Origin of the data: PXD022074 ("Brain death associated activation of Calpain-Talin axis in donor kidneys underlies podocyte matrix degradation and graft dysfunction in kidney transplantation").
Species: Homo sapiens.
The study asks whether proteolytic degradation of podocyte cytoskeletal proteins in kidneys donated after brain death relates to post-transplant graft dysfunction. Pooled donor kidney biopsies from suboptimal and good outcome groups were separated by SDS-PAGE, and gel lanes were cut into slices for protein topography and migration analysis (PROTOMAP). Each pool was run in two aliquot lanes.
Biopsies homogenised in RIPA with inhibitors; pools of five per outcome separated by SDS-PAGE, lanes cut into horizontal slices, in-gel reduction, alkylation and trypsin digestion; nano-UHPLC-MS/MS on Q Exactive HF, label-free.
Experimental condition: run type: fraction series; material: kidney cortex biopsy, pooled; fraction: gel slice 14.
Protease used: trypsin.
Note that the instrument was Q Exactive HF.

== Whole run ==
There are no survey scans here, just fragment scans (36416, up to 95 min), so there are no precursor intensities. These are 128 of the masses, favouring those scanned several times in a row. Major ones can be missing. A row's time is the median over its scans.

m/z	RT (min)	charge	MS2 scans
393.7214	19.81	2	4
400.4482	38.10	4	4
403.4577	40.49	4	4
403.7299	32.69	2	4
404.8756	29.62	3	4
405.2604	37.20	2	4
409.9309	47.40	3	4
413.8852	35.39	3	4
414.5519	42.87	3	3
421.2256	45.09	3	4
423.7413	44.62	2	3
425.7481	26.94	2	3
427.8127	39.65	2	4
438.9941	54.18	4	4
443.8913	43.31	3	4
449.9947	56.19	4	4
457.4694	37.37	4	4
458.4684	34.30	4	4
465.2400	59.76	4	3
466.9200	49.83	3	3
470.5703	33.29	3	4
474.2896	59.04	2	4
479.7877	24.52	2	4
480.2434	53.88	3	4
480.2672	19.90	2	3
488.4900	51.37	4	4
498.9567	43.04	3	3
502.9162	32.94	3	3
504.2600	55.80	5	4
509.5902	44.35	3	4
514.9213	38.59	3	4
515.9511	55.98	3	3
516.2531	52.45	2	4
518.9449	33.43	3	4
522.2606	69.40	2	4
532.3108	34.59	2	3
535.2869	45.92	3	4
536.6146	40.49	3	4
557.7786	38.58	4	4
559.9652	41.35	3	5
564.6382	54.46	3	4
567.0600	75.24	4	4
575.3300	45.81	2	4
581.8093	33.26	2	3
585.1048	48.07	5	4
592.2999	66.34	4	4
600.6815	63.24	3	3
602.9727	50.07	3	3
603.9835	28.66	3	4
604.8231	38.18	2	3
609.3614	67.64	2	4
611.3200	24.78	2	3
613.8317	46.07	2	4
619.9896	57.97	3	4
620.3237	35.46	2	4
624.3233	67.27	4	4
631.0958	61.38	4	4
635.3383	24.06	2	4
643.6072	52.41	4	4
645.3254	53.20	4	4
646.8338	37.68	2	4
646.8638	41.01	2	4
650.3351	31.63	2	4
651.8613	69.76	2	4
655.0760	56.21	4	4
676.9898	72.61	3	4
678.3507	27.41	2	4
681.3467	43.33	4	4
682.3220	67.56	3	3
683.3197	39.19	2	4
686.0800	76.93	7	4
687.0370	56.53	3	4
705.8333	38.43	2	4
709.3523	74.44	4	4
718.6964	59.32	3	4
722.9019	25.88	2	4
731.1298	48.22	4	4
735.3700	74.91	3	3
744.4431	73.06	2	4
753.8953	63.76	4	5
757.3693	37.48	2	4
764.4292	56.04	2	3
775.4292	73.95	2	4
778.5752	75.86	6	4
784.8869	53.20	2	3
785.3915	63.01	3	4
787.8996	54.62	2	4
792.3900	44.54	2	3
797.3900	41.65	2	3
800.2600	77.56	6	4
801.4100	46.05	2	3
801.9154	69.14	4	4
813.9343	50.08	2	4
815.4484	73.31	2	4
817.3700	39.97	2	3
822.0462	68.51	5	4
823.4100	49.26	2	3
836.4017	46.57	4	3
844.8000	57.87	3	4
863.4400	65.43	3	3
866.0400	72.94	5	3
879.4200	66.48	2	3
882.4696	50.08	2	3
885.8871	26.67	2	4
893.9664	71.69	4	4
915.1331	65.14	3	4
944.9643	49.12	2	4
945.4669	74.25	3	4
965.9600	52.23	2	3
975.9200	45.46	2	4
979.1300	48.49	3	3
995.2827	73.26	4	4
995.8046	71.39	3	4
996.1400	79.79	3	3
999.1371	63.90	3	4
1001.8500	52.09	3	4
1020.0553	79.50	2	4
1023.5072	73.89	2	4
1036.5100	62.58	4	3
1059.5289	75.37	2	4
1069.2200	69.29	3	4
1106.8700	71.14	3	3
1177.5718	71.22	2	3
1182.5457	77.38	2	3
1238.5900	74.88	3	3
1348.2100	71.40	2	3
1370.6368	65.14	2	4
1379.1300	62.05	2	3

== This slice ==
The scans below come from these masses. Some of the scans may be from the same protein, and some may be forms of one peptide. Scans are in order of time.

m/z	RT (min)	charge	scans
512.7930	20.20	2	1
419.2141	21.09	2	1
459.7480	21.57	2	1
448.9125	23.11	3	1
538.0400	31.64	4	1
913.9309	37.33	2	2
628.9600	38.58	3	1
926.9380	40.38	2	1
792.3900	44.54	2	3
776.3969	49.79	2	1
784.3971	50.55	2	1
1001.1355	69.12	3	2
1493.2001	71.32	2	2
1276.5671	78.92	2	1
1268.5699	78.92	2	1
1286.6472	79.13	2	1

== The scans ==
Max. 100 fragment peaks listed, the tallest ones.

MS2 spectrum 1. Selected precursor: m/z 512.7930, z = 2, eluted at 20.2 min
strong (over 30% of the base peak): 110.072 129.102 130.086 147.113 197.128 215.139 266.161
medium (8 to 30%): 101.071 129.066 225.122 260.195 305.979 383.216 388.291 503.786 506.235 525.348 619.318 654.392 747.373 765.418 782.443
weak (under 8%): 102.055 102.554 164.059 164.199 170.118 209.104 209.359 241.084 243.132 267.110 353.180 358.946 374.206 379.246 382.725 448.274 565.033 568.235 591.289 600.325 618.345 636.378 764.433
Candidate: EIQEHKIK - 0.99
Interpreted peaks: 101.071 [Imm-Q]; 102.055 [a1]; 110.072 [Imm-H]; 129.102 [y1-H2O]; 130.086 [y1-NH3]; 147.113 [y1]; 215.139 [a2]; 225.122 [b2-H2O]; 243.132 [b2]; 260.195 [y2]; 266.161 [HK internal]; 267.110 [EH internal]; 353.180 [b3-H2O]; 379.246 [HKI internal]; 382.725 [y6-H2O^2]; 383.216 [y6-NH3^2]; 388.291 [y3]; 448.274 [y7^2]; 503.786 [prec-H2O^2]; 525.348 [y4]; 636.378 [y5-H2O]; 654.392 [y5]; 747.373 [b6-H2O]; 764.433 [y6-H2O]; 765.418 [y6-NH3]; 782.443 [y6]

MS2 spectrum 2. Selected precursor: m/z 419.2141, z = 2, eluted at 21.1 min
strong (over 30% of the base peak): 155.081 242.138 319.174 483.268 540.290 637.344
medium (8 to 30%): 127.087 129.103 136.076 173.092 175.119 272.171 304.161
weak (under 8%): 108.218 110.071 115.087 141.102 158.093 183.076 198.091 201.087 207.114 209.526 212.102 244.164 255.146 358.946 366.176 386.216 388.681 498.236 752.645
Candidate: EAPGPNPR - 0.99
Interpreted peaks: 127.087 [PG-CO internal]; 155.081 [PG internal]; 158.093 [y1-NH3]; 173.092 [a2]; 175.119 [y1]; 183.076 [b2-H2O]; 201.087 [b2]; 212.102 [PN internal]; 242.138 [y4^2]; 255.146 [y2-NH3]; 272.171 [y2]; 319.174 [y6^2]; 366.176 [PGPN internal]; 386.216 [y3]; 483.268 [y4]; 540.290 [y5]; 637.344 [y6]

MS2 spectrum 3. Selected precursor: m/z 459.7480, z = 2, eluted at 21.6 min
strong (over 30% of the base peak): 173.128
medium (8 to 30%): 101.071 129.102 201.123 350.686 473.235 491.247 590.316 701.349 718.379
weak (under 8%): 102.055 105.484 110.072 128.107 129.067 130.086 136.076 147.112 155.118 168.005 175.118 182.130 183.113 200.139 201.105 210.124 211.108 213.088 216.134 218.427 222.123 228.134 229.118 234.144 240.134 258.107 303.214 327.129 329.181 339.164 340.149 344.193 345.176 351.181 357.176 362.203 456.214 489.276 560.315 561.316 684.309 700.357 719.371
Candidate: TVQVEQSK - 0.99
Interpreted peaks: 101.071 [Imm-Q]; 102.055 [Imm-E]; 129.102 [y1-H2O]; 130.086 [y1-NH3]; 147.112 [y1]; 173.128 [a2]; 183.113 [b2-H2O]; 200.139 [VQ-CO internal]; 201.123 [b2]; 211.108 [VE-H2O internal]; 216.134 [y2-H2O]; 228.134 [VQ internal]; 229.118 [VE internal]; 234.144 [y2]; 258.107 [EQ internal]; 329.181 [b3]; 339.164 [QVE-H2O internal]; 344.193 [y3-H2O]; 345.176 [y3-NH3]; 350.686 [y6-H2O^2]; 351.181 [y6-NH3^2]; 357.176 [QVE internal]; 362.203 [y3]; 473.235 [y4-H2O]; 491.247 [y4]; 590.316 [y5]; 700.357 [y6-H2O]; 701.349 [y6-NH3]; 718.379 [y6]

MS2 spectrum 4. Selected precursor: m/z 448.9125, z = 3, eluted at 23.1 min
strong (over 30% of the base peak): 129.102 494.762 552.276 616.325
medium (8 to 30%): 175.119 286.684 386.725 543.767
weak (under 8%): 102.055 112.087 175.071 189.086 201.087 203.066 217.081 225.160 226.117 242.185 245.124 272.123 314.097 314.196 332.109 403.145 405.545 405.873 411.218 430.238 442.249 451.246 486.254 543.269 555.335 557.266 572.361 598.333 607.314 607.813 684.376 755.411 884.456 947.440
Candidate: LKDSEAELQRR - 0.99
Interpreted peaks: 102.055 [Imm-E]; 112.087 [Imm-R-NH3]; 175.071 [DS-CO internal]; 175.119 [y1]; 189.086 [SE-CO internal]; 201.087 [EA internal]; 203.066 [DS internal]; 217.081 [SE internal]; 225.160 [b2-NH3]; 242.185 [b2]; 286.684 [y4^2]; 314.097 [DSE-H2O internal]; 314.196 [y2-NH3]; 332.109 [DSE internal]; 386.725 [y6^2]; 403.145 [DSEA internal]; 411.218 [y10^3]; 442.249 [y3-NH3]; 451.246 [y7^2]; 486.254 [y8-NH3^2]; 494.762 [y8^2]; 543.269 [y9-H2O^2]; 543.767 [y9-NH3^2]; 552.276 [y9^2]; 555.335 [y4-NH3]; 572.361 [y4]; 607.314 [y10-H2O^2]; 607.813 [y10-NH3^2]; 616.325 [y10^2]; 684.376 [y5-NH3]; 755.411 [y6-NH3]; 884.456 [y7-NH3]

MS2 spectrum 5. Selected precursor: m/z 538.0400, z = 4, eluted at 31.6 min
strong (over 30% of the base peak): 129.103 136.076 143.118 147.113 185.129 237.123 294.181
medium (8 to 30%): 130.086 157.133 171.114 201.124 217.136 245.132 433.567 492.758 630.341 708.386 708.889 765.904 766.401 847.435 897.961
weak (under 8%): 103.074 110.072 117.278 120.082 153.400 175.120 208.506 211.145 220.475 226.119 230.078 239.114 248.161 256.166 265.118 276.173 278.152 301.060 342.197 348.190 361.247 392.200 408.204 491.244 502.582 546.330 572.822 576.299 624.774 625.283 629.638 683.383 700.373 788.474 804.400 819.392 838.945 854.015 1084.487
Candidate: LAAVTYN(deam)GVDNNKNKGQLTK - 0.98
Interpreted peaks: 129.103 [y1-H2O]; 130.086 [y1-NH3]; 136.076 [Imm-Y]; 147.113 [y1]; 157.133 [a2]; 185.129 [b2]; 248.161 [y2]; 256.166 [b3]; 361.247 [y3]; 546.330 [y5]; 572.822 [y10^2]; 630.341 [y11^2]; 708.386 [y13^2]; 708.889 [y13^2+i]; 765.904 [y14^2]; 766.401 [y14^2+i]; 788.474 [y7]; 847.435 [y15^2]; 897.961 [y16^2]

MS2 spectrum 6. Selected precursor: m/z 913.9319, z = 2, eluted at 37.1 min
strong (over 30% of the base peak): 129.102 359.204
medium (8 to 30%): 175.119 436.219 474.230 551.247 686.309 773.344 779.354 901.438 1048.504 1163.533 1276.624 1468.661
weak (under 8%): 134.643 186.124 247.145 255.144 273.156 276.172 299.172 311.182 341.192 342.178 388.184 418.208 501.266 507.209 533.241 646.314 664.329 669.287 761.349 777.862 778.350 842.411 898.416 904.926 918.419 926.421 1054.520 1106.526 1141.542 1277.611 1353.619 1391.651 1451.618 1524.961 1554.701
Candidate: SGKYDLDFKSPDDPSR - 0.99
Interpreted peaks: 175.119 [y1]; 186.124 [GK internal]; 255.144 [b3-H2O]; 273.156 [b3]; 276.172 [FK internal]; 341.192 [y3-H2O]; 342.178 [y3-NH3]; 359.204 [y3]; 418.208 [b4-H2O]; 436.219 [b4]; 474.230 [y4]; 507.209 [YDLD internal]; 533.241 [b5-H2O]; 551.247 [b5]; 646.314 [b6-H2O]; 664.329 [b6]; 669.287 [y6-NH3]; 686.309 [y6]; 761.349 [b7-H2O]; 773.344 [y7]; 777.862 [y13^2]; 779.354 [b7]; 901.438 [y8]; 904.926 [prec-H2O^2]; 926.421 [b8]; 1048.504 [y9]; 1054.520 [b9]; 1141.542 [b10]; 1163.533 [y10]; 1276.624 [y11]; 1353.619 [b12]; 1391.651 [y12]; 1451.618 [b13-NH3]; 1468.661 [b13]; 1554.701 [y13]

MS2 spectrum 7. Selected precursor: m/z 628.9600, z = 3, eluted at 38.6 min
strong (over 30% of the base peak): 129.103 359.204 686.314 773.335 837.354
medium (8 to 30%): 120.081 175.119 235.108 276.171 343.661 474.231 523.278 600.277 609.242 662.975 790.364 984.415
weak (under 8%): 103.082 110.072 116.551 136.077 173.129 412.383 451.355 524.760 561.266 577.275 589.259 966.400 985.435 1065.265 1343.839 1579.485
Against scan 6, the neutral mass is about 58.01 Da heavier. Recurring here: that scan's y1, y3, y4, y6 and y7. Moved by the same mass: scan 6's b5 to 609.242, b7 to 837.354, b8 to 984.415.
Candidate: SGK(cm)YDLDFKSPDDPSR - 0.65 or (cm)-SGKYDLDFKSPDDPSR - 0.05 or none of these - 0.30
Interpreted peaks, taking the likeliest candidate: 120.081 [Imm-F]; 136.077 [Imm-Y]; 175.119 [y1]; 276.171 [FK internal]; 343.661 [y6^2]; 359.204 [y3]; 474.231 [y4]; 524.760 [y9^2]; 589.259 [y5]; 600.277 [b10^2]; 609.242 [b5]; 686.314 [y6]; 773.335 [y7]; 837.354 [b7]; 984.415 [b8]

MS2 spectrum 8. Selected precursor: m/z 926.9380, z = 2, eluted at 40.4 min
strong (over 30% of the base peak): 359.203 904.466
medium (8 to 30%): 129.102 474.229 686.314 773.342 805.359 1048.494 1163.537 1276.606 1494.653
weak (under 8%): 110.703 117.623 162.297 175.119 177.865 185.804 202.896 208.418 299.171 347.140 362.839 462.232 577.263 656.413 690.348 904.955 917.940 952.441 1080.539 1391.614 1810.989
Compared with scan 6, this peptide measures about 26.01 Da heavier. Shared peaks include scan 6's y1, y3, y4, y6, y7, y9, y10 and y11. Shifted by that mass: scan 6's b3 to 299.171, b4 to 462.232, b5 to 577.263, b6 to 690.348, b7 to 805.359.
Candidate: (+26)-SGKYDLDFKSPDDPSR - 0.85 or none of these - 0.15
Interpreted peaks: 175.119 [y1]; 299.171 [b3]; 359.203 [y3]; 462.232 [b4]; 474.229 [y4]; 577.263 [b5]; 686.314 [y6]; 690.348 [b6]; 773.342 [y7]; 805.359 [b7]; 917.940 [prec-H2O^2]; 952.441 [b8]; 1048.494 [y9]; 1080.539 [b9]; 1163.537 [y10]; 1276.606 [y11]; 1494.653 [b13]

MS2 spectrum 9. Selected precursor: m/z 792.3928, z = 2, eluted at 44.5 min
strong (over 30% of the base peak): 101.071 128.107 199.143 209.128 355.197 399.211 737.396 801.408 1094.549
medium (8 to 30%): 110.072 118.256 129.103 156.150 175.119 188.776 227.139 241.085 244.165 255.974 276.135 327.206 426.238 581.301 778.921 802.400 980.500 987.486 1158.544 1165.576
Candidate: (ac)-LAQANGWGVM(ox)VSHR - 0.85 or none of these - 0.15
Interpreted peaks: 101.071 [Imm-Q]; 110.072 [Imm-H]; 128.107 [a1]; 175.119 [y1]; 199.143 [a2]; 209.128 [b2-H2O]; 227.139 [b2]; 327.206 [a3]; 355.197 [b3]; 399.211 [y3]; 426.238 [b4]; 801.408 [y7]; 987.486 [y8]; 1094.549 [y10-CH4SO]; 1158.544 [y10]

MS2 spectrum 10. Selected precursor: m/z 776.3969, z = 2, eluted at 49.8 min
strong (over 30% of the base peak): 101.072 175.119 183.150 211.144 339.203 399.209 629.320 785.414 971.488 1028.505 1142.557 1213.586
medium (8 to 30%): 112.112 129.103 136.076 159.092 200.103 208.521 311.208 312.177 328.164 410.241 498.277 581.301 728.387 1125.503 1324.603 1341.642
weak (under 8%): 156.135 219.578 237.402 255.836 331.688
Candidate: (+26)-LAQANGWGVMVSHR - 0.90
Interpreted peaks: 101.072 [Imm-Q]; 112.112 [a1]; 159.092 [Imm-W]; 175.119 [y1]; 183.150 [a2]; 200.103 [AQ internal]; 211.144 [b2]; 311.208 [a3]; 312.177 [y2]; 339.203 [b3]; 399.209 [y3]; 410.241 [b4]; 498.277 [y4]; 581.301 [b6]; 629.320 [y5]; 728.387 [y6]; 785.414 [y7]; 971.488 [y8]; 1028.505 [y9]; 1142.557 [y10]; 1213.586 [y11]; 1341.642 [y12]

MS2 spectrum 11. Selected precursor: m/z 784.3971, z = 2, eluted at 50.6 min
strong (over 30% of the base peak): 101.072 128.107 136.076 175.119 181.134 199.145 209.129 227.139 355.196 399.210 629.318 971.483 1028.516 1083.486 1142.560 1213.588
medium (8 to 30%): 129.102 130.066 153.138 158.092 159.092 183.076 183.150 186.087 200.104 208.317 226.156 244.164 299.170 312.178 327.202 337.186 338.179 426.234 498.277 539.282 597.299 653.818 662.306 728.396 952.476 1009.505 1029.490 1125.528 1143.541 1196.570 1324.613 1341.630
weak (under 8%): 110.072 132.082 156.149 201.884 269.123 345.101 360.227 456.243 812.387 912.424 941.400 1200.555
Compared with scan 9, the neutral mass is about 15.99 Da lighter. The peaks in common include that scan's b2, b3, b4, y1 and y3. Moved by the same mass: scan 9's y8 to 971.483, y10 to 1142.560.
Candidate: (ac)-LAQANGWGVMVSHR - 0.85 or none of these - 0.15
Interpreted peaks: 101.072 [Imm-Q]; 110.072 [Imm-H]; 128.107 [a1]; 158.092 [y1-NH3]; 159.092 [Imm-W]; 175.119 [y1]; 186.087 [AN internal]; 199.145 [a2]; 200.104 [AQ internal]; 209.129 [b2-H2O]; 227.139 [b2]; 312.178 [y2]; 327.202 [a3]; 337.186 [b3-H2O]; 355.196 [b3]; 399.210 [y3]; 426.234 [b4]; 498.277 [y4]; 597.299 [b6]; 629.318 [y5]; 728.396 [y6]; 971.483 [y8]; 1028.516 [y9]; 1125.528 [y10-NH3]; 1142.560 [y10]; 1196.570 [y11-NH3]; 1213.588 [y11]; 1324.613 [y12-NH3]; 1341.630 [y12]

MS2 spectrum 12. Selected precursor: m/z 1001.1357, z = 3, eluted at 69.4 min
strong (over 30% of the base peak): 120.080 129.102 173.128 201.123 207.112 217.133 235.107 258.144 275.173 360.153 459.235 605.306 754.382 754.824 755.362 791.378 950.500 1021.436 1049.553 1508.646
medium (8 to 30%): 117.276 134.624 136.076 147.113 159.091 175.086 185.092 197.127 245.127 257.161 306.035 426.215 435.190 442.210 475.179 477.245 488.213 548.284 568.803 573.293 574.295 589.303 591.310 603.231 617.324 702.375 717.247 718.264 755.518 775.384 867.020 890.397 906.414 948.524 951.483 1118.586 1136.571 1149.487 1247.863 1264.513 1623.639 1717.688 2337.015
Candidate: SFIKDYPVVSIEDPFDQDDWGAW(ox)QK - 0.90
Interpreted peaks: 120.080 [Imm-F]; 129.102 [y1-H2O]; 136.076 [Imm-Y]; 147.113 [y1]; 159.091 [Imm-W]; 173.128 [SI-CO internal]; 197.127 [PV internal]; 201.123 [SI internal]; 207.112 [a2]; 217.133 [PF-CO internal]; 235.107 [b2]; 245.127 [PF internal]; 257.161 [y2-H2O]; 258.144 [y2-NH3]; 275.173 [y2]; 360.153 [DPF internal]; 426.215 [b7^2]; 459.235 [y3-H2O]; 475.179 [DPFD internal]; 477.245 [y3]; 488.213 [PFDQ internal]; 548.284 [y4]; 568.803 [b10^2]; 573.293 [b5-H2O]; 574.295 [b5-NH3]; 591.310 [b5]; 605.306 [y5]; 718.264 [PFDQDD internal]; 754.382 [b6]; 754.824 [y12^2]; 791.378 [y6]; 906.414 [y7]; 950.500 [b8]; 1021.436 [y8]; 1049.553 [b9]; 1118.586 [b10-H2O]; 1149.487 [y9]; 1264.513 [y10]; 1508.646 [y12]; 1623.639 [y13]

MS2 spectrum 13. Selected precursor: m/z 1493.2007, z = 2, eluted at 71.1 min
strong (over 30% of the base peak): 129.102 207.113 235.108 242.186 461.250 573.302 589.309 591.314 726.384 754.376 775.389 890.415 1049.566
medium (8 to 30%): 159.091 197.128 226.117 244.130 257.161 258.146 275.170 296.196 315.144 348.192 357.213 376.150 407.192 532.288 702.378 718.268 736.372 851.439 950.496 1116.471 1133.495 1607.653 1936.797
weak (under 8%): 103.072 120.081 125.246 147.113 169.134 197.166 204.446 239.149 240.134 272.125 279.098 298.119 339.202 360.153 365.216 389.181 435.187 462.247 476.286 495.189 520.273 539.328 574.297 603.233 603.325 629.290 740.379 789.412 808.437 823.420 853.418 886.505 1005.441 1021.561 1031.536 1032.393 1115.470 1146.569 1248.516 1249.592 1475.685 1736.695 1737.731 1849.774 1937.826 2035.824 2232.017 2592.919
Against scan 12, the neutral mass is about 16.00 Da lighter. Shared peaks include that scan's b2, b5, b6, b8, b9, y1 and y2. Moved by the same mass: scan 12's y3 to 461.250, y4 to 532.288, y5 to 589.309, y6 to 775.389, y7 to 890.415.
Candidate: SFIKDYPVVSIEDPFDQDDWGAWQK - 0.99
Interpreted peaks: 120.081 [Imm-F]; 129.102 [y1-H2O]; 147.113 [y1]; 159.091 [Imm-W]; 169.134 [PV-CO internal]; 197.128 [PV internal]; 207.113 [a2]; 235.108 [b2]; 242.186 [IK internal]; 244.130 [KD internal]; 257.161 [y2-H2O]; 258.146 [y2-NH3]; 275.170 [y2]; 279.098 [DY internal]; 296.196 [PVV internal]; 315.144 [WQ internal]; 348.192 [b3]; 357.213 [IKD internal]; 360.153 [DPF internal]; 376.150 [DYP internal]; 407.192 [KDY internal]; 461.250 [y3]; 476.286 [b4]; 520.273 [IKDY internal]; 532.288 [y4]; 573.302 [b5-H2O]; 589.309 [y5]; 591.314 [b5]; 718.268 [PFDQDD internal]; 726.384 [a6]; 736.372 [b6-H2O]; 754.376 [b6]; 775.389 [y6]; 890.415 [y7]; 950.496 [b8]; 1005.441 [y8]; 1049.566 [b9]; 1116.471 [y9-NH3]; 1133.495 [y9]; 1248.516 [y10]; 2232.017 [y19]

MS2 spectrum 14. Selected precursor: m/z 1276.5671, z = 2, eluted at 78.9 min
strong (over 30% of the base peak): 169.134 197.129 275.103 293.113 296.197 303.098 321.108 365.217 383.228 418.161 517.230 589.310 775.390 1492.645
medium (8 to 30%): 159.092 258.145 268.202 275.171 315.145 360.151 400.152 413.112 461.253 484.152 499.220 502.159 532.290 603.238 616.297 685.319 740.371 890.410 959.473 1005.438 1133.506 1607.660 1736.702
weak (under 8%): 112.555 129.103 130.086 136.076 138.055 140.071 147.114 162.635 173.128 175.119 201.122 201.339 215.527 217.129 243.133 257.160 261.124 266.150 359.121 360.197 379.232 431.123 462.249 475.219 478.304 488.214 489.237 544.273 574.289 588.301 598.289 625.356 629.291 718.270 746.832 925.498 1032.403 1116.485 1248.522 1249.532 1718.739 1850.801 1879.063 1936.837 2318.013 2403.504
Against scan 13, this peptide measures about 433.27 Da lighter. The peaks in common include that scan's y3, y4, y5, y6, y7, y8, y9 and y10. Moved by the same mass: scan 13's b6 to 321.108 (b2 here), b8 to 517.230 (b4 here), b9 to 616.297 (b5 here).
Candidate: (ac)-DYPVVSIEDPFDQDDWGAWQK - 0.85 or none of these - 0.15
Interpreted peaks: 129.103 [y1-H2O]; 130.086 [y1-NH3]; 136.076 [Imm-Y]; 147.114 [y1]; 159.092 [Imm-W]; 169.134 [PV-CO internal]; 173.128 [SI-CO internal]; 197.129 [PV internal]; 201.122 [SI internal]; 243.133 [IE internal]; 257.160 [y2-H2O]; 258.145 [y2-NH3]; 261.124 [YP internal]; 275.171 [y2]; 293.113 [a2]; 296.197 [PVV internal]; 303.098 [b2-H2O]; 315.145 [WQ internal]; 321.108 [b2]; 359.121 [DQD internal]; 383.228 [PVVS internal]; 400.152 [b3-H2O]; 418.161 [b3]; 461.253 [y3]; 488.214 [PFDQ internal]; 489.237 [a4]; 499.220 [b4-H2O]; 517.230 [b4]; 532.290 [y4]; 588.301 [a5]; 589.310 [y5]; 598.289 [b5-H2O]; 603.238 [PFDQD internal]; 616.297 [b5]; 625.356 [PVVSIE internal]; 685.319 [b6-H2O]; 718.270 [PFDQDD internal]; 746.832 [y12^2]; 775.390 [y6]; 890.410 [y7]; 1005.438 [y8]; 1116.485 [y9-NH3]; 1133.506 [y9]; 1248.522 [y10]; 1249.532 [y10+i]; 1492.645 [y12]; 1607.660 [y13]; 1718.739 [y14-H2O]; 1736.702 [y14]; 1936.837 [y16]

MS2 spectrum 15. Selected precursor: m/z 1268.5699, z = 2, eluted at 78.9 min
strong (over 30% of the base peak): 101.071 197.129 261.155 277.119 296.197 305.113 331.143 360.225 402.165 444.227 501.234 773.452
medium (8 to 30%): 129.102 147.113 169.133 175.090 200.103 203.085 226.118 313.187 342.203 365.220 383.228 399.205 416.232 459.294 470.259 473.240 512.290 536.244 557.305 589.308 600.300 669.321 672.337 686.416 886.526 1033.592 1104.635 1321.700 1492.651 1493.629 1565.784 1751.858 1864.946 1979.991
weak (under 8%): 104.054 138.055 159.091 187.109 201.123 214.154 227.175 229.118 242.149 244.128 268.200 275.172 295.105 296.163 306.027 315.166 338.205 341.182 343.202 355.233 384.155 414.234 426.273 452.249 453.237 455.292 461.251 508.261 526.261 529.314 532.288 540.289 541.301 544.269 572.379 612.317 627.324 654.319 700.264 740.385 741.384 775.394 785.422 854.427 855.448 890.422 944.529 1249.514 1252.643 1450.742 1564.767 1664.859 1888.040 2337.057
Compared with scan 14, this peptide measures about 15.99 Da lighter. Shared peaks include that scan's y1, y2, y3, y4, y5, y6, y7 and y12. Shifted by that mass: scan 14's b2 to 305.113, b3 to 402.165, b4 to 501.234, b5 to 600.300.
Candidate: (+26)-DYPVVSIEDPFDQDDWGAWQK - 0.90
Interpreted peaks: 101.071 [Imm-Q]; 129.102 [y1-H2O]; 147.113 [y1]; 159.091 [Imm-W]; 275.172 [y2]; 277.119 [a2]; 296.197 [PVV internal]; 305.113 [b2]; 383.228 [PVVS internal]; 384.155 [b3-H2O]; 402.165 [b3]; 444.227 [y3-NH3]; 461.251 [y3]; 473.240 [a4]; 501.234 [b4]; 532.288 [y4]; 589.308 [y5]; 600.300 [b5]; 669.321 [b6-H2O]; 775.394 [y6]; 890.422 [y7]; 1492.651 [y12]

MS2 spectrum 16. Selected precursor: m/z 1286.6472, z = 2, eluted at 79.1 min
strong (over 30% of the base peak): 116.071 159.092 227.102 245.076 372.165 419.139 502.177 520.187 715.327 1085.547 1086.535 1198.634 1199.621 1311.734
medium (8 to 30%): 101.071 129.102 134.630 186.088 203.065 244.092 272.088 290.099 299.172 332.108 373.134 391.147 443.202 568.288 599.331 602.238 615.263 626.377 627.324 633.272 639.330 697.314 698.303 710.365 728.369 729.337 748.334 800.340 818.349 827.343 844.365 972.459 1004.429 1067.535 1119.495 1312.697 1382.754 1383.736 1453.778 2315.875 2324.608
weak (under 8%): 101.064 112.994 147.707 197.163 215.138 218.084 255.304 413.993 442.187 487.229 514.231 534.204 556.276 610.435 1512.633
Candidate: GVNESDIEKLIIAAWGQLTSSDEP - 0.99
Interpreted peaks: 101.071 [Imm-Q]; 116.071 [y1]; 129.102 [a2]; 159.092 [Imm-W]; 186.088 [GQ internal]; 203.065 [SD internal]; 215.138 [LT internal]; 227.102 [y2-H2O]; 244.092 [NE internal]; 245.076 [DE internal]; 272.088 [SSD-H2O internal]; 290.099 [SSD internal]; 299.172 [GQL internal]; 332.108 [ESD internal]; 372.165 [WGQ internal]; 391.147 [TSSD internal]; 419.139 [SSDE internal]; 443.202 [AWGQ internal]; 534.204 [y5]; 602.238 [b6]; 697.314 [b7-H2O]; 698.303 [b7-NH3]; 715.327 [b7]; 748.334 [y7]; 827.343 [b8-NH3]; 844.365 [b8]; 972.459 [b9]; 1067.535 [b10-H2O]; 1085.547 [b10]; 1119.495 [y10]; 1198.634 [b11]; 1382.754 [b13]; 1453.778 [b14]

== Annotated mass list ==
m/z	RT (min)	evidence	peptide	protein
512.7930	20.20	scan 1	EIQEHKIK	SEPTIN7
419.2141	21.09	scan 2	EAPGPNPR	MEAK7
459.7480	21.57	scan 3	TVQVEQSK	SEPTIN7
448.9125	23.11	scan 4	LKDSEAELQRR	SEPTIN7
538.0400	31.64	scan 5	LAAVTYN(deam)GVDNNKNKGQLTK	SEPTIN7
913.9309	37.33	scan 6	SGKYDLDFKSPDDPSR	ENO1
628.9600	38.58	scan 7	SGK(cm)YDLDFKSPDDPSR (uncertain)	ENO1, if the peptide is right
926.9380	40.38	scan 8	(+26)-SGKYDLDFKSPDDPSR	ENO1
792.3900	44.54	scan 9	(ac)-LAQANGWGVM(ox)VSHR	ENO1
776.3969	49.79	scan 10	(+26)-LAQANGWGVMVSHR	ENO1
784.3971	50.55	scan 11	(ac)-LAQANGWGVMVSHR	ENO1
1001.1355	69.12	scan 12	SFIKDYPVVSIEDPFDQDDWGAW(ox)QK	ENO1
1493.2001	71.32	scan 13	SFIKDYPVVSIEDPFDQDDWGAWQK	ENO1
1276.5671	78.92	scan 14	(ac)-DYPVVSIEDPFDQDDWGAWQK	ENO1
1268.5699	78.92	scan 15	(+26)-DYPVVSIEDPFDQDDWGAWQK	ENO1
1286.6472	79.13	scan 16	GVNESDIEKLIIAAWGQLTSSDEP	TINAG

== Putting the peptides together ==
- Scans 1, 3, 4 and 5: 4 peptides of Septin-7 (SEPTIN7, Q16181). These scans cover residues 90-97, 214-221, 314-333 and 372-382 of its 437 residues.
- Scans 6, 8, 9, 10, 11, 12, 13, 14 and 15: 4 peptides of Alpha-enolase (ENO1, P06733). These scans cover residues 254-269, 282-306 and 359-372 of its 434 residues. Scan 7 may belong here too.